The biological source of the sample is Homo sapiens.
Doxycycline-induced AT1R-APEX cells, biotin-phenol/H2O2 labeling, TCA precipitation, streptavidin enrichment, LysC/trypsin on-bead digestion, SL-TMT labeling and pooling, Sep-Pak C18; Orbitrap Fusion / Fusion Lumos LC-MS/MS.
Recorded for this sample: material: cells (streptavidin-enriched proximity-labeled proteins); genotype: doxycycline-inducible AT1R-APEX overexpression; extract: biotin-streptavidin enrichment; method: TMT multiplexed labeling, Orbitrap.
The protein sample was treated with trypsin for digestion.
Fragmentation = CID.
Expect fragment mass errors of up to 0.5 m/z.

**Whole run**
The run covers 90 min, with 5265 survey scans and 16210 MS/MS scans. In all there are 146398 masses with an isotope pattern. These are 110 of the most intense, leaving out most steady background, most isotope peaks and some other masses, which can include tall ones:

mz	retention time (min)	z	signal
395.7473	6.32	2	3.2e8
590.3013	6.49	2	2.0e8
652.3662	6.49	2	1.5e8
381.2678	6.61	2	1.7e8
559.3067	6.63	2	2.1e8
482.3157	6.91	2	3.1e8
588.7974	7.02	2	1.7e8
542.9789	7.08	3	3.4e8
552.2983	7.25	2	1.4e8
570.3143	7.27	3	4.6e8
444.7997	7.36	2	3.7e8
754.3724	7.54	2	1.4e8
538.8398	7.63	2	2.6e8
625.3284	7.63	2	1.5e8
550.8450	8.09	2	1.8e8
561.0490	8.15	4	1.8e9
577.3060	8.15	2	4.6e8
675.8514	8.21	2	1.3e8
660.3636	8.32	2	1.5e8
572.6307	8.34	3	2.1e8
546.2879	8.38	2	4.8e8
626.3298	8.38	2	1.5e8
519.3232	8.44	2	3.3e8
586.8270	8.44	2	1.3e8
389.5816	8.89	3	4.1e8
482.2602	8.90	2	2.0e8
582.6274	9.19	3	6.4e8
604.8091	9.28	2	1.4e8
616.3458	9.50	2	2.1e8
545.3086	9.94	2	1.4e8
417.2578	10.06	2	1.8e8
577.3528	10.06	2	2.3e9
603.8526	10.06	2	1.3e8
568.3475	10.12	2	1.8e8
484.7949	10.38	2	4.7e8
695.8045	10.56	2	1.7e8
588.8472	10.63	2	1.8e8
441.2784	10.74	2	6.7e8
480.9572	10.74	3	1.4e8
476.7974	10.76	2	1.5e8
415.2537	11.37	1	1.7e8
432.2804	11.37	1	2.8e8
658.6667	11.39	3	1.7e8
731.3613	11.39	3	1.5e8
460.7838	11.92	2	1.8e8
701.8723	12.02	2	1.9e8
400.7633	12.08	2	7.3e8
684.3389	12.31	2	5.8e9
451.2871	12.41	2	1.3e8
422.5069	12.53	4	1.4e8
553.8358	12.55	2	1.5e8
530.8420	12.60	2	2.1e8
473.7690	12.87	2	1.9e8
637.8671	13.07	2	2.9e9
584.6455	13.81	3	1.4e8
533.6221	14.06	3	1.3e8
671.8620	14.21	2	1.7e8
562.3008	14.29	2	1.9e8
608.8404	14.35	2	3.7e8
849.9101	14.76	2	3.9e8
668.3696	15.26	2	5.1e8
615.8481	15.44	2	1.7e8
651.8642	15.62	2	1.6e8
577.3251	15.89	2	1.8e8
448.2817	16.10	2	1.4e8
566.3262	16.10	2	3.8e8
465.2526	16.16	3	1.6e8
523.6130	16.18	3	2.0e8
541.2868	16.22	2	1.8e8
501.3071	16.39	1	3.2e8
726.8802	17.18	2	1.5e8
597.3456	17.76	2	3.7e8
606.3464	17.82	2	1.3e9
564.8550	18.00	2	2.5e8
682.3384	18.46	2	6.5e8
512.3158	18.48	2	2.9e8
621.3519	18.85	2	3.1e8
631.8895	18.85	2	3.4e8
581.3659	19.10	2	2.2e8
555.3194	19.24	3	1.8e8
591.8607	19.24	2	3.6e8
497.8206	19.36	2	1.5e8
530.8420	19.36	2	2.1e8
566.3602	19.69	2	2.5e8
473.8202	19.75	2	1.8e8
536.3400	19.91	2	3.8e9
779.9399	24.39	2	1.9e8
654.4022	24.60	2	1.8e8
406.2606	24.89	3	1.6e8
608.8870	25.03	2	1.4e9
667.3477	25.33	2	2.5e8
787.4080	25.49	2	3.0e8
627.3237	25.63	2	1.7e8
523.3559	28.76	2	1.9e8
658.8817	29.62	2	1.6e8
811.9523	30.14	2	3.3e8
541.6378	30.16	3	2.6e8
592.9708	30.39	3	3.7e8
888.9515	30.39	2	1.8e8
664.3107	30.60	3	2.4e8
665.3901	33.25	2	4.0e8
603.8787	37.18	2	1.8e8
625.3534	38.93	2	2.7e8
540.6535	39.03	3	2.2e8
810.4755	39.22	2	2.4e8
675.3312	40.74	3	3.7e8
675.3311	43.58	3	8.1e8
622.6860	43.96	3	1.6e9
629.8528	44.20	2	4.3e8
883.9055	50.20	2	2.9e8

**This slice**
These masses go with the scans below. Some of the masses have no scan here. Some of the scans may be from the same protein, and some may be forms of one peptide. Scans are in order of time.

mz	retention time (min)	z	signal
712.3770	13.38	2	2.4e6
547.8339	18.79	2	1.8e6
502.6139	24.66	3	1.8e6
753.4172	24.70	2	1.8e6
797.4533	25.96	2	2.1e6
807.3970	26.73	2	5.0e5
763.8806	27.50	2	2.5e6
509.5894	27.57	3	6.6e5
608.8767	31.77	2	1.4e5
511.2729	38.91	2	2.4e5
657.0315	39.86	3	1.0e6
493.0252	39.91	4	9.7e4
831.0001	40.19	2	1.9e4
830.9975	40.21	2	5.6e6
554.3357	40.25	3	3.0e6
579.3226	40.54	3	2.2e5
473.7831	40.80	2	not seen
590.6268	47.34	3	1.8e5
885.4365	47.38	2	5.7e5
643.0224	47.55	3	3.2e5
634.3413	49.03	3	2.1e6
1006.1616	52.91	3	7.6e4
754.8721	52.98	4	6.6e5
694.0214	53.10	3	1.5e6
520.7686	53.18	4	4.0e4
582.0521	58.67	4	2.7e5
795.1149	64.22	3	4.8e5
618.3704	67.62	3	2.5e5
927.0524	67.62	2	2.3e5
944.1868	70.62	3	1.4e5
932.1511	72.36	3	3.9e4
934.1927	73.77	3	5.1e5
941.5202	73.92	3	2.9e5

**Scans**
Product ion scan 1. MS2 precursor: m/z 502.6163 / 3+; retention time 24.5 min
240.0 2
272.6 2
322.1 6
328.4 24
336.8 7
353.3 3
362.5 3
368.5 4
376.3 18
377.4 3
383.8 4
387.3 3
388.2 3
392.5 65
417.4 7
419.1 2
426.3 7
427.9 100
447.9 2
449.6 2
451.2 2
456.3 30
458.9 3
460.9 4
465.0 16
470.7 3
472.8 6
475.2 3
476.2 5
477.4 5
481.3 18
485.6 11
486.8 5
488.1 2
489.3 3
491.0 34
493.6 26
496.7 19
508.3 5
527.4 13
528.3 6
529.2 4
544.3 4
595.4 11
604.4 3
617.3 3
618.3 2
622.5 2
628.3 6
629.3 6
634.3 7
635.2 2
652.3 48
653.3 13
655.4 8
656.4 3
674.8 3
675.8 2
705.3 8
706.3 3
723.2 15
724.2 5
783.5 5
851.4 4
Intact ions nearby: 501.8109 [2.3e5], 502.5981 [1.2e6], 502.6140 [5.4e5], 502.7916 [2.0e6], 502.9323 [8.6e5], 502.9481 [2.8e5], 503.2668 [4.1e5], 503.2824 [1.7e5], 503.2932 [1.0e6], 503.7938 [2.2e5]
Annotated peaks: y2 +FR 322.1, y3 +E 451.2, y5 +SG 595.4, y6 +G 652.3, y7 +A 723.2, y8 +Q 851.4, y8^2 426.3, b2 +[+229.1629]-LL 456.3, b3 +A 527.4, b4 +Q 655.4, b4^2 328.4, b5 +Q 783.5, b5^2 392.5, b6^2 +A 427.9, y7-H2O 705.3, y9-H2O^2 481.3, b8-H2O^2 491.0, precursor-H2O^3 496.7, y6 13C 653.3, b4 13C 656.4, y7 13C 724.2
Rank 1: [+229.1629]-LLAQQAGSGEFR
Match confidence: almost certain

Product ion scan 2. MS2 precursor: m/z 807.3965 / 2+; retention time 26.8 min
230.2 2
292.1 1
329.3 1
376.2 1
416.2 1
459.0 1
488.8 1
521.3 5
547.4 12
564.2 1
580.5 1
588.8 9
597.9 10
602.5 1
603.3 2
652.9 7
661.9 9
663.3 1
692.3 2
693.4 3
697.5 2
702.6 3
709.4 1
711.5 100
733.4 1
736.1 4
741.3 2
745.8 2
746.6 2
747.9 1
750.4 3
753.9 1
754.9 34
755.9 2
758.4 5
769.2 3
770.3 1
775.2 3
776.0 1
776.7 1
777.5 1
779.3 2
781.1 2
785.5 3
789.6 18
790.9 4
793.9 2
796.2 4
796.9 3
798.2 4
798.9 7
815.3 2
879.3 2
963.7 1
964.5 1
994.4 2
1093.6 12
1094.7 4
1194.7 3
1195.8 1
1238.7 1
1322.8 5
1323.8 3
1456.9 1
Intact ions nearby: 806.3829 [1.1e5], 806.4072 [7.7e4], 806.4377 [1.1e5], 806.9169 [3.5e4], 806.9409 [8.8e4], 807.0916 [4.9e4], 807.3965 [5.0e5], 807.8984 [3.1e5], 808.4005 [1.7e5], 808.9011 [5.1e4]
Annotated peaks: y5 521.3, b5 750.4, b6 +E 879.3, b8 +DV 1093.6, b9 +T 1194.7, b10 +Q 1322.8, b9 13C 1195.8, b10 13C 1323.8
Rank 1: [+229.1629]-NASTFEDVTQVSS
Match confidence: highly likely

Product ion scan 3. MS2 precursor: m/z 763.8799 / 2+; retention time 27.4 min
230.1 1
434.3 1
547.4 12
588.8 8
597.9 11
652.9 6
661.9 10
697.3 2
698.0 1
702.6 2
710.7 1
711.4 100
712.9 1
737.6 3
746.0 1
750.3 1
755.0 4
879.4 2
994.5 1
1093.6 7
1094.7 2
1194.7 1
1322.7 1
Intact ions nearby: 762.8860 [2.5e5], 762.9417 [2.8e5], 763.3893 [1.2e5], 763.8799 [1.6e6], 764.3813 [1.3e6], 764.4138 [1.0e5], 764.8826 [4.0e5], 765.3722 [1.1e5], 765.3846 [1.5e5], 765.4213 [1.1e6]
Compared with scan 2, this peptide measures about 87.03 Da lighter. The peaks in common include that scan's b6, b8 and b10. Shifted by that mass: that scan's y5 to 434.3 (y4 here).
Annotated peaks: y4 434.3, b6 879.4, b7 +D 994.5, b8 +V 1093.6, b10 +TQ 1322.7, precursor-H2O^2 755.0
Rank 1: [+229.1629]-NASTFEDVTQVS
Match confidence: highly likely

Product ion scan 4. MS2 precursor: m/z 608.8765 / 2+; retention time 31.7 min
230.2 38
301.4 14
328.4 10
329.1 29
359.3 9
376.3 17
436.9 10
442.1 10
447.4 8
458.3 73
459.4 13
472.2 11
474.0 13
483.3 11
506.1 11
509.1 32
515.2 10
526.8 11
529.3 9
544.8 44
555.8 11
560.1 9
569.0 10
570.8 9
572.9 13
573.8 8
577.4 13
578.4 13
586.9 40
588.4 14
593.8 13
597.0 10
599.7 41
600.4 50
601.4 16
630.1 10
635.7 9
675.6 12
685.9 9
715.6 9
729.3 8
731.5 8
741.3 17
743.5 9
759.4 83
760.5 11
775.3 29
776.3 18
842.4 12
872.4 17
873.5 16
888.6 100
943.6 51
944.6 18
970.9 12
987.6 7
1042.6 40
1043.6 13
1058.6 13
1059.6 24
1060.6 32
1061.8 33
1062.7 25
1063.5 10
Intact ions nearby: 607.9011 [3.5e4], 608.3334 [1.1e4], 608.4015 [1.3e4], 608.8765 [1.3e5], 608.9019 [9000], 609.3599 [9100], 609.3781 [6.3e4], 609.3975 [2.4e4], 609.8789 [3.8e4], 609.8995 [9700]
Annotated peaks: y4 458.3, y7 +STE 775.3, y8 +L 888.6, b1 +[+229.1629]-V 329.1, b3 +LS 529.3, b5 +TE 759.4, b6 +L 872.4, b7 +A 943.6, b8 +V 1042.6, precursor-H2O^2 599.7, y4 13C 459.4, b5 13C 760.5, y7 13C 776.3, b7 13C 944.6, b8 13C 1043.6
Rank 1: [+229.1629]-VLSTELAVR
Match confidence: almost certain

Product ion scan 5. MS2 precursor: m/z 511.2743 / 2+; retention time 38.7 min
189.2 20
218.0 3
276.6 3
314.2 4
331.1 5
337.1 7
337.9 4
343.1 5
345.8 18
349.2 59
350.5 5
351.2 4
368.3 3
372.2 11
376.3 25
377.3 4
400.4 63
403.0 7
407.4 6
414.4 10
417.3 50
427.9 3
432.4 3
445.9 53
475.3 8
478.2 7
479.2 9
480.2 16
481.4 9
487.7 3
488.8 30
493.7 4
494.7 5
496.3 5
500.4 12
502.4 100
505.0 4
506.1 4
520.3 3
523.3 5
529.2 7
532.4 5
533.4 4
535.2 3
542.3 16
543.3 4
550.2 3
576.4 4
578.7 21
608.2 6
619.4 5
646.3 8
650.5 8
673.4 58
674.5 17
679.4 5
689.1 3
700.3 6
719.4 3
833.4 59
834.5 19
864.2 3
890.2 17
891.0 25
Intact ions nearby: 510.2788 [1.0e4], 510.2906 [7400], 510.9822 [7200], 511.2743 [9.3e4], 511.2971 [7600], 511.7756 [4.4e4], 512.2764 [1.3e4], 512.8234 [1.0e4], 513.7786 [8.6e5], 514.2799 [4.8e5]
Annotated peaks: y2 +GL 189.2, y3 +C[+57.0215] 349.2, y4 +M 480.2, y5 +Q 608.2, y6 +A 679.4, b2 +[+229.1629]-LA 414.4, b3 +Q 542.3, b4 +M 673.4, b5 +C[+57.0215] 833.4, b6 +G 890.2, y3-H2O 331.1, precursor-H2O^2 502.4, b3 13C 543.3, b4 13C 674.5, b5 13C 834.5
Rank 1: [+229.1629]-LAQMC[+57.0215]GL
Match confidence: almost certain

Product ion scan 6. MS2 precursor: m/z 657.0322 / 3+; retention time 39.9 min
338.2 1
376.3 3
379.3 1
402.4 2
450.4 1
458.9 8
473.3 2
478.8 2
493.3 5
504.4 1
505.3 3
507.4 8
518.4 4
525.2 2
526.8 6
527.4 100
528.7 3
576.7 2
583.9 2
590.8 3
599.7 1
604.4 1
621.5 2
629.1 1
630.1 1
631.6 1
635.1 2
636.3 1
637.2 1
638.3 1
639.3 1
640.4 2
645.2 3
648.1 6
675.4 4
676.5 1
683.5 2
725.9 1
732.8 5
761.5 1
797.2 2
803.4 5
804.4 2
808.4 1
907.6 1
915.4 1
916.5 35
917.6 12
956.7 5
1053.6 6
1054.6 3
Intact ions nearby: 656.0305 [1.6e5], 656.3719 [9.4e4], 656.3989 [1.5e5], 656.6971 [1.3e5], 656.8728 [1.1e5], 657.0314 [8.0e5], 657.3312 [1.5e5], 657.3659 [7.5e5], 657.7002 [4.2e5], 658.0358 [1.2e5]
Annotated peaks: y1 +K[+229.1629] 376.3, y8 1053.6, y8^2 527.4, b5 803.4, b6 +I 916.5, b6^2 458.9, b7^2 +P 507.4, y8-H2O^2 518.4, b5 13C 804.4, b6 13C 917.6, y8 13C 1054.6
Rank 1: [+229.1629]-NSPFQIPPPSPDSK[+229.1629]
Match confidence: almost certain

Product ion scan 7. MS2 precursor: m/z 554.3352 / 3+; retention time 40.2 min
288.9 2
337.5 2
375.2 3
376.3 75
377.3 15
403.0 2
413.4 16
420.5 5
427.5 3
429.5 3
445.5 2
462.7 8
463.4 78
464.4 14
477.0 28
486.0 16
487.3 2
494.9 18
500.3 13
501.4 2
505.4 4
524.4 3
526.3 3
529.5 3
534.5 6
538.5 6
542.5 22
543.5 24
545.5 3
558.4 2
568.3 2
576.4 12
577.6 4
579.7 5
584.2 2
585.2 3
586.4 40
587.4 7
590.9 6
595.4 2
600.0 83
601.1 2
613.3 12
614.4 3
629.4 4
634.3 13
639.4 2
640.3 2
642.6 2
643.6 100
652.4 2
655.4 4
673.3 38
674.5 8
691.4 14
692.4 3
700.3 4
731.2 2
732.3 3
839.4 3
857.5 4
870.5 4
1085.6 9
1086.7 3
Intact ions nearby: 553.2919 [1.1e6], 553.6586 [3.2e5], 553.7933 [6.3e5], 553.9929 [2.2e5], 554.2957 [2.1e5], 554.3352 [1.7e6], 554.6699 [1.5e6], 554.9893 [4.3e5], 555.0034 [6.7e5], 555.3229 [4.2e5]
Annotated peaks: y1 +K[+229.1629] 376.3, y2 +S 463.4, y3 +L 576.4, y4 +D 691.4, y7^2 +PSL 494.9, y8^2 +S 538.5, b3 +[+229.1629]-SVA 487.3, b4 +V 586.4, b7 +SPS 857.5, b7^2 429.5, b9 +LD 1085.6, b9^2 543.5, b10^2 +L 600.0, b11^2 +S 643.6, b8-H2O^2 477.0, b10-H2O^2 590.9, b11-H2O^2 634.3, b8^2 or y7-H2O^2 486.0, y11^2 or b5 673.3, y1 13C 377.3, y2 13C 464.4, y3 13C 577.6, b4 13C 587.4, y4 13C 692.4, b9 13C 1086.7
Rank 1: [+229.1629]-SVAVSPSLDLSK[+229.1629]
Match confidence: almost certain

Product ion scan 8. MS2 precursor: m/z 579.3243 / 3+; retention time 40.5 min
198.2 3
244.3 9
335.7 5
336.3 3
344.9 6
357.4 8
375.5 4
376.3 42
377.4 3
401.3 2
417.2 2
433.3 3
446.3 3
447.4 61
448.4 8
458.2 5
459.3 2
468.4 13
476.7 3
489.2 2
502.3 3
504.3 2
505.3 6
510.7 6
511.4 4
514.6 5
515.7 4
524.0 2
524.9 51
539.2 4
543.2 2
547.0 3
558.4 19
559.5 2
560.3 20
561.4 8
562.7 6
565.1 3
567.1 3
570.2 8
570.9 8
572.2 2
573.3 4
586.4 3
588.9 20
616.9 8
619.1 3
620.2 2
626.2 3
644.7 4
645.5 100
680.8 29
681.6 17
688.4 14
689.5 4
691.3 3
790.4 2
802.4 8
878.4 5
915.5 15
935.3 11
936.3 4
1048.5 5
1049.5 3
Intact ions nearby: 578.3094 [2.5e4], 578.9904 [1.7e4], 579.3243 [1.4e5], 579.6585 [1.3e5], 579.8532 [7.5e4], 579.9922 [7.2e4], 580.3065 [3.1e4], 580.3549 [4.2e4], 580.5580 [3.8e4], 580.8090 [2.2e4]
Annotated peaks: y1 +K[+229.1629] 376.3, y2 +A 447.4, y3 +I 560.3, y4 +Q 688.4, y5^2 +I 401.3, b5 878.4, b6 +G 935.3, b6^2 468.4, b7 +I 1048.5, b7^2 524.9, b8^2 +Q 588.9, b9^2 +I 645.5, y1 13C 377.4, y2 13C 448.4, y3 13C 561.4, b6 13C 936.3, b7 13C 1049.5
Rank 1: [+229.1629]-EEMMQGIQIAK[+229.1629]
Match confidence: highly likely

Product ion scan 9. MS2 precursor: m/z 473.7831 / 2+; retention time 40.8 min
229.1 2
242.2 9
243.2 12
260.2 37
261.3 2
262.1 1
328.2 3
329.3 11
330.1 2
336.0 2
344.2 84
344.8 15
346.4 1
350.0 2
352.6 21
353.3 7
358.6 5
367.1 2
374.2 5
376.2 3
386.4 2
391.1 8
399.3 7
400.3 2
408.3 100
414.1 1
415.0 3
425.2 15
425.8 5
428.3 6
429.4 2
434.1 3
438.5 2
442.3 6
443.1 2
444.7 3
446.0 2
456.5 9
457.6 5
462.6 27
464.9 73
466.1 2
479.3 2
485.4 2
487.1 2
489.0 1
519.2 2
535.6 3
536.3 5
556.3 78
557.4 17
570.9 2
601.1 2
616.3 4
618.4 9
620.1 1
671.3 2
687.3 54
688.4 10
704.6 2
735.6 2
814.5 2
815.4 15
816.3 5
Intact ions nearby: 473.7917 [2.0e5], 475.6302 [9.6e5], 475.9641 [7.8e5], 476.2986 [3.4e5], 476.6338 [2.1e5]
Annotated peaks: y2 +QL 260.2, y3 +M 391.1, y5 +GA 519.2, y6 +V 618.4, b1 +[+229.1629]-V 329.3, b2 +V 428.3, b4 +GA 556.3, b5 +M 687.3, b6 +Q 815.4, y2-H2O 242.2, y2-NH3 243.2, y3-NH3 374.2, precursor-H2O^2 464.9, b2 13C 429.4, b4 13C 557.4, b5 13C 688.4, b6 13C 816.3
Rank 1: [+229.1629]-VVGAMQL
Match confidence: almost certain

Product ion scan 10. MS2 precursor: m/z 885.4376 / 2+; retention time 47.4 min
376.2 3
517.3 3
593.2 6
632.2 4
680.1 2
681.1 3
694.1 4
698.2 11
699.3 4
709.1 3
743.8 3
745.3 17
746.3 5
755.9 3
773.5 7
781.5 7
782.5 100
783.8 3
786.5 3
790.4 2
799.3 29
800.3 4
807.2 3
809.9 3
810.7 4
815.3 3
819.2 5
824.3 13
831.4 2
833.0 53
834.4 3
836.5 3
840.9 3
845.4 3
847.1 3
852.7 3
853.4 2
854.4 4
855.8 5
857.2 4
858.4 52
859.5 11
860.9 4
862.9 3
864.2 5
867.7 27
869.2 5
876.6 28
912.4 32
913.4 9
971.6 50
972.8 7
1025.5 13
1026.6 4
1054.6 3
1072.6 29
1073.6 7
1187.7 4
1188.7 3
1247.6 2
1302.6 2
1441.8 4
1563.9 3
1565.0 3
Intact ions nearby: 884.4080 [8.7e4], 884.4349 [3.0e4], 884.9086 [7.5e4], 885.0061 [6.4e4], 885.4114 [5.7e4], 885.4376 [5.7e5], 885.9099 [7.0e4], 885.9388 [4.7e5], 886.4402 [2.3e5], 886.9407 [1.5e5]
Annotated peaks: y6 698.2, y7 +T 799.3, y8 +L 912.4, y9 +I 1025.5, b3 +[+229.1629]-EAS 517.3, b4 +D 632.2, b5 +I 745.3, b6 +I 858.4, b7 +L 971.6, b8 +T 1072.6, b9 +D 1187.7, b10 +D 1302.6, b12 +NF 1563.9, b8-H2O 1054.6, precursor-H2O^2 876.6, y6 13C 699.3, b5 13C 746.3, y7 13C 800.3, b6 13C 859.5, y8 13C 913.4, b7 13C 972.8, y9 13C 1026.6, b8 13C 1073.6, b9 13C 1188.7, b12 13C 1565.0
Rank 1: [+229.1629]-EASDIILTDDNFTS
Match confidence: almost certain

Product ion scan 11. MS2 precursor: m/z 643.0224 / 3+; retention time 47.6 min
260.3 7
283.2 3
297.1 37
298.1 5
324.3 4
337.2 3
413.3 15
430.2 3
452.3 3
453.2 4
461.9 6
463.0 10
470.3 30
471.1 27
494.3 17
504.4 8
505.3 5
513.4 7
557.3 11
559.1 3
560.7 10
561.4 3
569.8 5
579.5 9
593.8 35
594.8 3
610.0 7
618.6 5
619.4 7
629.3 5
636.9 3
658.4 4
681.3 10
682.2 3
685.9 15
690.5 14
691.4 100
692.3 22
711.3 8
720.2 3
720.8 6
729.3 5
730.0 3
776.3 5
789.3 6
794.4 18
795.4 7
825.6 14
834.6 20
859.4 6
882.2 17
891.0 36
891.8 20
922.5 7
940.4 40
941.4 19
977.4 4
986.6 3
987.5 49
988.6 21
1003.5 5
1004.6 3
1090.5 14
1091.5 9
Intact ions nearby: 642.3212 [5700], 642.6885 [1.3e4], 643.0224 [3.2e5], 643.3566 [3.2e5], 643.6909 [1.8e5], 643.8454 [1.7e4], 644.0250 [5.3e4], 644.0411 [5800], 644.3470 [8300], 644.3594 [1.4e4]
Annotated peaks: y2 +LQ 260.3, y4 +PL 470.3, y5 +S 557.3, y6 +T 658.4, y9 +PGQ 940.4, b4 691.4, b6 +PA 859.4, b7 +Q 987.5, b7^2 494.3, b11^2 685.9, b14^2 +SPL 834.6, b15^2 +L 891.0, y4-H2O 452.3, y9-H2O 922.5, b14-H2O^2 825.6, b15-H2O^2 882.2, b4 13C 692.3, y9 13C 941.4, b7 13C 988.6
Rank 1: [+229.1629]-FQSVPAQPGQTSPLLQ
Match confidence: almost certain

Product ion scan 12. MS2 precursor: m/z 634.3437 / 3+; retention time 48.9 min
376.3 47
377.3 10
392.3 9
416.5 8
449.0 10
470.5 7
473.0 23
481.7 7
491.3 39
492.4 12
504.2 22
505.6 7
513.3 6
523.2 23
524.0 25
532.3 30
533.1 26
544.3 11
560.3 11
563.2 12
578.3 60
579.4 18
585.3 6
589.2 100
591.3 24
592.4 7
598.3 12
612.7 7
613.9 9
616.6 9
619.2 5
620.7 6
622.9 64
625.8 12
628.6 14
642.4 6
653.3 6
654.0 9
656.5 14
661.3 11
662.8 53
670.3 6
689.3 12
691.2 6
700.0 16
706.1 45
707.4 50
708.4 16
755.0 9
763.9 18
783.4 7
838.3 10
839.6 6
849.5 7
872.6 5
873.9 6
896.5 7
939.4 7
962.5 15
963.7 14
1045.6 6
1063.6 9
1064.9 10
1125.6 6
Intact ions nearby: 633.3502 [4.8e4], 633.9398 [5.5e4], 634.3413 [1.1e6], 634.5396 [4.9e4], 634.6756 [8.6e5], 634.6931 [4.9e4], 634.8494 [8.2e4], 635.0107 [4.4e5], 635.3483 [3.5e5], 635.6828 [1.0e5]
Annotated peaks: y1 +K[+229.1629] 376.3, y2 +D 491.3, y3 +S 578.3, y4 +E 707.4, y5 +M 838.3, y6 +T 939.4, y6^2 470.5, y9^2 +STL 620.7, b4 661.3, b6 +ST 849.5, b7 +L 962.5, b7^2 481.7, b8 +T 1063.6, b8^2 532.3, b9^2 +M 598.3, b10^2 +E 662.8, b11^2 +S 706.1, y3-H2O 560.3, b7-H2O^2 473.0, b8-H2O 1045.6, b8-H2O^2 523.2, b10-H2O^2 653.3, precursor-H2O^3 628.6, y1 13C 377.3, y2 13C 492.4, y3 13C 579.4, y4 13C 708.4
Rank 1: [+229.1629]-NIGFSTLTMESDK[+229.1629]
Match confidence: almost certain

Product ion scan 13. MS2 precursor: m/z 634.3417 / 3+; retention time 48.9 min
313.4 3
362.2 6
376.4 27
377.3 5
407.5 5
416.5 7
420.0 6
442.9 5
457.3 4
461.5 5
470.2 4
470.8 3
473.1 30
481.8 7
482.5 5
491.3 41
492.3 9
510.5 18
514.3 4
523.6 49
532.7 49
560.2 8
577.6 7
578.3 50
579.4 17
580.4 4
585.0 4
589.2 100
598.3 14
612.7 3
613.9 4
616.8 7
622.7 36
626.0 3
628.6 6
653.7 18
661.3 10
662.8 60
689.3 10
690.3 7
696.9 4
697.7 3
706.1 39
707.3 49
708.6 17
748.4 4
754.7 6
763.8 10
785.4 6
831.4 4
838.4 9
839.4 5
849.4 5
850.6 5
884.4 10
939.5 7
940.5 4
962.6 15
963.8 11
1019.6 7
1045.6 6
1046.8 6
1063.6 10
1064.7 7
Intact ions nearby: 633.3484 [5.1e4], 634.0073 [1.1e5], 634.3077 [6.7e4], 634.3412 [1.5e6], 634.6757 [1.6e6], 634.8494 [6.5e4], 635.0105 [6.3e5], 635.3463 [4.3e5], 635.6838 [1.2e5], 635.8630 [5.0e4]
The same precursor as scan 12 and at about the same time. Recurring here: scan 12's b11^2, y1, y2, y3, y4, y5, y6 and y6^2.
Annotated peaks: y1 +K[+229.1629] 376.4, y2 +D 491.3, y3 +S 578.3, y4 +E 707.3, y5 +M 838.4, y6 +T 939.5, y6^2 470.2, b2 +[+229.1629]-NI 457.3, b3 +G 514.3, b4 +F 661.3, b5 +S 748.4, b6 +T 849.4, b7 +L 962.6, b7^2 481.8, b8 +T 1063.6, b8^2 532.7, b9^2 +M 598.3, b10^2 +E 662.8, b11^2 +S 706.1, b12^2 +D 763.8, y4-H2O 689.3, b8-H2O^2 523.6, y1 13C 377.3, y2 13C 492.3, y3 13C 579.4, y5 13C 839.4, y6 13C 940.5, b8 13C 1064.7
Rank 1: [+229.1629]-NIGFSTLTMESDK[+229.1629]
Match confidence: almost certain

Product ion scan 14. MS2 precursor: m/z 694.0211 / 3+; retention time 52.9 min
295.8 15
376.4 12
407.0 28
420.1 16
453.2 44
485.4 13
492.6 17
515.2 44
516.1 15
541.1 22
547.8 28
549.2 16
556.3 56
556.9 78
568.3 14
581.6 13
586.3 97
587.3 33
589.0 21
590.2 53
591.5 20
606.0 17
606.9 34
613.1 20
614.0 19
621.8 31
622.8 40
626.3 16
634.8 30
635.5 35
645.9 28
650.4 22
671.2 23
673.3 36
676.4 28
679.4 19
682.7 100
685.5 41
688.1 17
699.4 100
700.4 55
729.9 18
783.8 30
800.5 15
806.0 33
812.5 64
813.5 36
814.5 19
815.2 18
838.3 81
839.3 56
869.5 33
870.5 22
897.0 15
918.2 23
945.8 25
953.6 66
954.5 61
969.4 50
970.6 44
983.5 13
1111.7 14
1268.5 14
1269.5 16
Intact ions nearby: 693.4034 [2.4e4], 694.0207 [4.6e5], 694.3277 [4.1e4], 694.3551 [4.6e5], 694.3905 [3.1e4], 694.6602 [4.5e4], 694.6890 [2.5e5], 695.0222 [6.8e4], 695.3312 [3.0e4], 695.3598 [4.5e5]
Annotated peaks: y3 +YDR 453.2, y4 +H 590.2, y4^2 295.8, y6 +FT 838.3, y7 +M 969.4, y7^2 485.4, y8^2 +Q 549.2, y10 +GN 1268.5, y10^2 634.8, y13^2 +AIL 783.8, b3 +[+229.1629]-VAD 515.2, b4 +A 586.3, b5 +I 699.4, b6 +L 812.5, b7 +G 869.5, b8 +N 983.5, b9 +Q 1111.7, b9^2 556.3, b10^2 +M 621.8, b15^2 953.6, b4-H2O 568.3, precursor-H2O^3 688.1, b3 13C 516.1, b4 13C 587.3, b5 13C 700.4, b6 13C 813.5, b7 13C 870.5
Rank 1: [+229.1629]-VADAILGNQMFTHYDR
Match confidence: almost certain

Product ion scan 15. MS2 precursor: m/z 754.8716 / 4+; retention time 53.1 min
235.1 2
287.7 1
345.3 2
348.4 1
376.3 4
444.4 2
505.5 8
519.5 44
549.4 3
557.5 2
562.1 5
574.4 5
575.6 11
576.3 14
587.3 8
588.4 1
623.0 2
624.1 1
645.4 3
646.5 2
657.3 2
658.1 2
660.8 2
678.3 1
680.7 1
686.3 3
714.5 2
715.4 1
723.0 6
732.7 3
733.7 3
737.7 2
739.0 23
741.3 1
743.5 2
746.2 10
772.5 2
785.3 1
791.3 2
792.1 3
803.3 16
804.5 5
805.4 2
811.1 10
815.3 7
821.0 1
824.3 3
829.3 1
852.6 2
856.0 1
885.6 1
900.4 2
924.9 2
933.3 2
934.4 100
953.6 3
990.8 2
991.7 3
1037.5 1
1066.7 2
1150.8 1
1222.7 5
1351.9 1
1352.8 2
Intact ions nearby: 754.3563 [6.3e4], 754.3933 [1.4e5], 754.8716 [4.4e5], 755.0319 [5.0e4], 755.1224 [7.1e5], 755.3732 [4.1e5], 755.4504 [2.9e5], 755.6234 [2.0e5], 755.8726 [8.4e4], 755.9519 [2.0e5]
Annotated peaks: y1 +K[+229.1629] 376.3, y3 +PT 574.4, y4 +A 645.4, y8^2 549.4, y15^2 934.4, y16^2 +I 990.8, y18^3 +PH 739.0, y20^3 +SE 811.1, b3 +[+229.1629]-IED 587.3, b5 +SE 803.3, b6 +P 900.4, b7^2 +H 519.5, b8^2 +I 575.6, b11^2 +PLI 737.7, b13^2 +DD 852.6, y3-NH3 557.5, a2 444.4, b3 13C 588.4, y4 13C 646.5, b5 13C 804.5
Rank 1: [+229.1629]-IEDSEPHIPLIDDTDAEDDAPTK[+229.1629] with a sodium ion in place of a proton (+21.982 Da); the site is not settled
Match confidence: highly likely

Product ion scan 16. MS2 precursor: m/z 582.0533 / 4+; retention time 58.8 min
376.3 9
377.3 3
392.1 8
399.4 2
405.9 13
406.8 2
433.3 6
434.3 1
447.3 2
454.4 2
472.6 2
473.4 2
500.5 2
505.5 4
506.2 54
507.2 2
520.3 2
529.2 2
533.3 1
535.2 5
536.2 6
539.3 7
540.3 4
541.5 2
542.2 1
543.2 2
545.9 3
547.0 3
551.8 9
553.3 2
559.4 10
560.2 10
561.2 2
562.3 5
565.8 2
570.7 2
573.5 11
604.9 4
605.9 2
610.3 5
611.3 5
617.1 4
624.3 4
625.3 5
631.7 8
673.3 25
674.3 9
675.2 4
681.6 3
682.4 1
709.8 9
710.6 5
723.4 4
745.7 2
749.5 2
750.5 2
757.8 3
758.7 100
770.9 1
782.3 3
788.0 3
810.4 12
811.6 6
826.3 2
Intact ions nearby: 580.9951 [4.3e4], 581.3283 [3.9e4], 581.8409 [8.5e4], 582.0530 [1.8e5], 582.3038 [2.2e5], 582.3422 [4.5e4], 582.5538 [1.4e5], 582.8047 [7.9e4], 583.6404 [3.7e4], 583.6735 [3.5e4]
Annotated peaks: no ion series assigned
Rank 1: none found

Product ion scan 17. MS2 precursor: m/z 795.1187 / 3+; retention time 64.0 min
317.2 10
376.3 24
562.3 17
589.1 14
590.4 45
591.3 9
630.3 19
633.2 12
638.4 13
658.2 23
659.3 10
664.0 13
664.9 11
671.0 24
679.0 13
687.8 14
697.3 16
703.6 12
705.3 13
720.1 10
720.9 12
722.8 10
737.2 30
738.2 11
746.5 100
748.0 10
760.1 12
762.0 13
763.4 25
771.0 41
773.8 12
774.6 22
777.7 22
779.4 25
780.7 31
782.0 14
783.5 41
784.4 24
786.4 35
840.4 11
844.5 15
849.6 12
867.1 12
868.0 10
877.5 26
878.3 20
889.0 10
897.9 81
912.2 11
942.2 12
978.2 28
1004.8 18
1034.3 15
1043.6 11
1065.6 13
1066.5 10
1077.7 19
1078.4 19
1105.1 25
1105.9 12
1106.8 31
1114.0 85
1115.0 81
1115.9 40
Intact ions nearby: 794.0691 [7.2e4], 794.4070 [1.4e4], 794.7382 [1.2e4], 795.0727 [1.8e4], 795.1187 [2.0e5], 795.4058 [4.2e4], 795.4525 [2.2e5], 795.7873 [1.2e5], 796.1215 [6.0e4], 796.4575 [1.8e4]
Annotated peaks: no ion series assigned
Rank 1: not identified

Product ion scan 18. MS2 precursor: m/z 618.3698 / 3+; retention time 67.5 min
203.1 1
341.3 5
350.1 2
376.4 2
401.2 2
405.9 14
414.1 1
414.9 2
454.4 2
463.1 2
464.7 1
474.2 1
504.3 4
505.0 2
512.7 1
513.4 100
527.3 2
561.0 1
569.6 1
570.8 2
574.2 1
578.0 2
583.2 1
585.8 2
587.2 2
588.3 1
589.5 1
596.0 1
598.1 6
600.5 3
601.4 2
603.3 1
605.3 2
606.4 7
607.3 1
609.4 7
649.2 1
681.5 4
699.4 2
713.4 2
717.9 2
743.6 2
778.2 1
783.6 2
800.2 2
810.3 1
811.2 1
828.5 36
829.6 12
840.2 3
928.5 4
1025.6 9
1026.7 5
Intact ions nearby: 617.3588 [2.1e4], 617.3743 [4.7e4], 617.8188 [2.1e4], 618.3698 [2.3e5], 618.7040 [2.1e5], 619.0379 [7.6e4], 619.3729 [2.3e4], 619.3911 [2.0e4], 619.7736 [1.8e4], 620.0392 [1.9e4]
Annotated peaks: y8 928.5, y9 +P 1025.6, y9^2 513.4, b3 +[+229.1629]-LAL 527.3, b5 +AT 699.4, b6 +E 828.5, b14^2 840.2, y9-H2O^2 504.3, b5-H2O 681.5, b6-H2O^2 405.9, b7-H2O^2 454.4, b6 13C 829.6, y9 13C 1026.7
Rank 1: [+229.1629]-LALATEPPTESLLLR
Match confidence: almost certain

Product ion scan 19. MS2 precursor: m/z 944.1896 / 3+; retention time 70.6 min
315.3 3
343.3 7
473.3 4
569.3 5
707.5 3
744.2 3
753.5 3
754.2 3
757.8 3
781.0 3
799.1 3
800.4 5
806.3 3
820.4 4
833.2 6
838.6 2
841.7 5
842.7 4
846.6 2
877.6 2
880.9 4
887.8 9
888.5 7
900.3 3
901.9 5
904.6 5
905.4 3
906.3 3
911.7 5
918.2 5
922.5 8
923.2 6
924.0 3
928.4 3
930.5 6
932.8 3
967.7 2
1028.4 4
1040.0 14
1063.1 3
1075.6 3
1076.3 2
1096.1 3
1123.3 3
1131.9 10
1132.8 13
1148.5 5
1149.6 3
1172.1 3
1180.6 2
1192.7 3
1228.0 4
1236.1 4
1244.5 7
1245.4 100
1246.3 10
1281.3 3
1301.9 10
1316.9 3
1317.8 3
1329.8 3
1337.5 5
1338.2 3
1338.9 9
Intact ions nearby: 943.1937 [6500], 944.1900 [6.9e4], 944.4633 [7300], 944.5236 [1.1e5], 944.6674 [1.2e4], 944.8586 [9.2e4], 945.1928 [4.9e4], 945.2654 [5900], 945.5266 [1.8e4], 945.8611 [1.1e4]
Annotated peaks: no ion series assigned
Rank 1: no confident match

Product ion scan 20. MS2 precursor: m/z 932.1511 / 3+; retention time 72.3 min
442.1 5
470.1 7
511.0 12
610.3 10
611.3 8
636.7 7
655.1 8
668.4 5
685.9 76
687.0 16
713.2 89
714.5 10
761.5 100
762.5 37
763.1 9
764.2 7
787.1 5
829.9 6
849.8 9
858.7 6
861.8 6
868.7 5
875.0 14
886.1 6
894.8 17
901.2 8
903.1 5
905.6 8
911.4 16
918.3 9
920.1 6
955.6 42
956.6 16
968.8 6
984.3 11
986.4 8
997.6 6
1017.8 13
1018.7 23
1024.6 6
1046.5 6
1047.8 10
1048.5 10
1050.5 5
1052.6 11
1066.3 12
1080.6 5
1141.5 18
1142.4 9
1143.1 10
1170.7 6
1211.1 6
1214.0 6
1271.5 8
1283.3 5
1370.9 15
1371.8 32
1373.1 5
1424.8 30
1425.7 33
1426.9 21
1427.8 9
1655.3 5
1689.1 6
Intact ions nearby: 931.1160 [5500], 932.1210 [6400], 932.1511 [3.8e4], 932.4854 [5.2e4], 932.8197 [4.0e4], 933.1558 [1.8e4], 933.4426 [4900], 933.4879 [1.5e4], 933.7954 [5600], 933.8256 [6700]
Annotated peaks: y9 955.6, y10 +W 1141.5, y13 +PGE 1424.8, y13^2 713.2, y16^2 +PQV 875.0, y19^2 +PTS 1017.8, b5 761.5, b11 1370.9, b11^2 685.9, b13^2 +PG 763.1, a8 1018.7, y9 13C 956.6, y10 13C 1142.4, y13 13C 1425.7
Rank 1: [+229.1629]-SMSLIPTSPQVPGEWPSPEELGAR
Match confidence: highly likely

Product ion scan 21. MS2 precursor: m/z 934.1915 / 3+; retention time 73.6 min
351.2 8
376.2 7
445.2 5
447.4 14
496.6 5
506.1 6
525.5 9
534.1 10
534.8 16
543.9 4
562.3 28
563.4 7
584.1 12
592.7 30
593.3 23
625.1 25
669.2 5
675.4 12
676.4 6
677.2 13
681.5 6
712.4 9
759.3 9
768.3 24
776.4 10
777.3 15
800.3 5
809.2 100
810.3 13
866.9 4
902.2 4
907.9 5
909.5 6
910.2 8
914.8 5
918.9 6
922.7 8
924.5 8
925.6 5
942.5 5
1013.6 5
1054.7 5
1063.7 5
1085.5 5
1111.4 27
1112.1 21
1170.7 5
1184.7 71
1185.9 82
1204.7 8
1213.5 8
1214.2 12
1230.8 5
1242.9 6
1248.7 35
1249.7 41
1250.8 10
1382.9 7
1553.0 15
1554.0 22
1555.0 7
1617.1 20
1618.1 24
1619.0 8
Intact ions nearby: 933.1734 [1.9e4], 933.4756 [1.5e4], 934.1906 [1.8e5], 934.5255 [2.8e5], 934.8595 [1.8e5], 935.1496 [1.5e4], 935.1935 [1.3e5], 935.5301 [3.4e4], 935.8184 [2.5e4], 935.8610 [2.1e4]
Annotated peaks: y1 +K[+229.1629] 376.2, y2 +A 447.4, y3 +D 562.3, y4 +I 675.4, y5 +T 776.4, y9 1248.7, y9^2 625.1, y10^2 +L 681.5, y13 +PAS 1617.1, y13^2 809.2, b3 +[+229.1629]-ASG 445.2, b6 +PGL 712.4, b10 1085.5, b11 +V 1184.7, b11^2 592.7, b13^2 +PA 677.2, b15 +SL 1553.0, b15^2 777.3, b20^2 1063.7, b23^2 +IDA 1213.5, y9-H2O 1230.8, b8-H2O 909.5, b20-H2O^2 1054.7, b21-H2O^2 1111.4, y3 13C 563.4, y4 13C 676.4, y13 13C 1618.1
Rank 1: [+229.1629]-ASGPGLNTTGVPASLPVEFTIDAK[+229.1629]
Match confidence: almost certain

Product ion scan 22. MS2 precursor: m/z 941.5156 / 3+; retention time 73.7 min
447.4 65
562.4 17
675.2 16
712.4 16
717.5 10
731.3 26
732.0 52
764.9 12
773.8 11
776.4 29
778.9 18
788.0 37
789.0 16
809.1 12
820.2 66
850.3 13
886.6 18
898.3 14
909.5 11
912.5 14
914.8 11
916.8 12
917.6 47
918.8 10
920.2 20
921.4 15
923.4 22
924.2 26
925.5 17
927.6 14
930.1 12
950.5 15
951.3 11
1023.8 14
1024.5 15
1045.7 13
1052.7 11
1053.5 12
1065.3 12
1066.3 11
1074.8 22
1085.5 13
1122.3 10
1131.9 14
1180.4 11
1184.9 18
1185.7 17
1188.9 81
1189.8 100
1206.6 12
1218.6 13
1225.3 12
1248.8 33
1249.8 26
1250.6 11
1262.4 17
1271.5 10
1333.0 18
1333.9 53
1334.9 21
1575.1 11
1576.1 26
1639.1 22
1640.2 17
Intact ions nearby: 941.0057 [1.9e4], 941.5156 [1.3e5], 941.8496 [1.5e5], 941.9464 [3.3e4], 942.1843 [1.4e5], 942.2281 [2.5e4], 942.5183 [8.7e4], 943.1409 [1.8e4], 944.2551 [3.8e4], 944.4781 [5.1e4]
Annotated peaks: no ion series assigned
Rank 1: no reliable match

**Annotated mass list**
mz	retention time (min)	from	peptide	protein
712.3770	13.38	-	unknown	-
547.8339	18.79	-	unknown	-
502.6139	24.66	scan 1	[+229.1629]-LLAQQAGSGEFR	CCDC85C
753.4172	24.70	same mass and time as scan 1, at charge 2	[+229.1629]-LLAQQAGSGEFR	CCDC85C
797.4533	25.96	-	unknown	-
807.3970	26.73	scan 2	[+229.1629]-NASTFEDVTQVSS	CTTN
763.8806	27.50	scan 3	[+229.1629]-NASTFEDVTQVS	CTTN
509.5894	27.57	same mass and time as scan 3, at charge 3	[+229.1629]-NASTFEDVTQVS	CTTN
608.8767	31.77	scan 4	[+229.1629]-VLSTELAVR	CAD
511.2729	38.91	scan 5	[+229.1629]-LAQMC[+57.0215]GL	CLTC
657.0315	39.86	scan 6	[+229.1629]-NSPFQIPPPSPDSK[+229.1629]	PPFIBP1
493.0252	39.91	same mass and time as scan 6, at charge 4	[+229.1629]-NSPFQIPPPSPDSK[+229.1629]	PPFIBP1
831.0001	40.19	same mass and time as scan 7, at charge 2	[+229.1629]-SVAVSPSLDLSK[+229.1629]	FLNA
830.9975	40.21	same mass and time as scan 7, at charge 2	[+229.1629]-SVAVSPSLDLSK[+229.1629]	FLNA
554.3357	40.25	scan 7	[+229.1629]-SVAVSPSLDLSK[+229.1629]	FLNA
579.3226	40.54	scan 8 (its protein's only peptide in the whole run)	[+229.1629]-EEMMQGIQIAK[+229.1629]	KIF14 (rests on one peptide)
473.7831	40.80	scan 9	[+229.1629]-VVGAMQL	CLTC (or a close relative)
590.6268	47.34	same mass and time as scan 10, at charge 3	[+229.1629]-EASDIILTDDNFTS	ATP2B1 (or a close relative)
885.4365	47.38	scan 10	[+229.1629]-EASDIILTDDNFTS	ATP2B1 (or a close relative)
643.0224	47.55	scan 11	[+229.1629]-FQSVPAQPGQTSPLLQ	CLTC
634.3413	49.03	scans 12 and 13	[+229.1629]-NIGFSTLTMESDK[+229.1629]	CLTC (or a close relative)
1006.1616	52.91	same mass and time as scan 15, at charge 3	[+229.1629]-IEDSEPHIPLIDDTDAEDDAPTK[+229.1629] plus a sodium ion in place of a proton (+21.982 Da), site not determined	ATP2B1
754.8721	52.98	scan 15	[+229.1629]-IEDSEPHIPLIDDTDAEDDAPTK[+229.1629], carrying a sodium ion in place of a proton (+21.982 Da) at an undetermined site	ATP2B1
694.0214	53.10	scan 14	[+229.1629]-VADAILGNQMFTHYDR	CLTC
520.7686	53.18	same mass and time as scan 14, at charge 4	[+229.1629]-VADAILGNQMFTHYDR	CLTC
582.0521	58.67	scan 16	unknown	-
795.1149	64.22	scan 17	unknown	-
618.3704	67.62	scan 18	[+229.1629]-LALATEPPTESLLLR	ATP2B1 (or a close relative)
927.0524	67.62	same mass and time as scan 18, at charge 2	[+229.1629]-LALATEPPTESLLLR	ATP2B1 (or a close relative)
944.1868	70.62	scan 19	unknown	-
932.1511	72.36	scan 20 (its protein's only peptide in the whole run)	[+229.1629]-SMSLIPTSPQVPGEWPSPEELGAR	SAMD4B (rests on one peptide)
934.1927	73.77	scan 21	[+229.1629]-ASGPGLNTTGVPASLPVEFTIDAK[+229.1629]	FLNA
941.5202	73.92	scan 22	unknown	-

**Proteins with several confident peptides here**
- Scans 2 and 3: 2 peptides of Src substrate cortactin (CTTN, Q14247). These scans cover residues 320-332 of its 550 residues.
- Scans 5, 9, 11, 12, 13 and 14: 5 peptides of Clathrin heavy chain 1 (CLTC, Q00610). These scans cover residues 24-36, 177-183, 401-416, 595-610 and 1268-1274 of its 1675 residues. 2 of the peptides could also come from a close relative.
- Scans 7 and 21: 2 peptides of Filamin-A (FLNA, P21333). These scans cover residues 962-973 and 1550-1573 of its 2647 residues.
- Scans 10, 15 and 18: 3 peptides of Plasma membrane calcium-transporting ATPase 1 (ATP2B1, P20020). These scans cover residues 824-837, 900-914 and 1152-1174 of its 1220 residues. 2 of the peptides could also come from a close relative.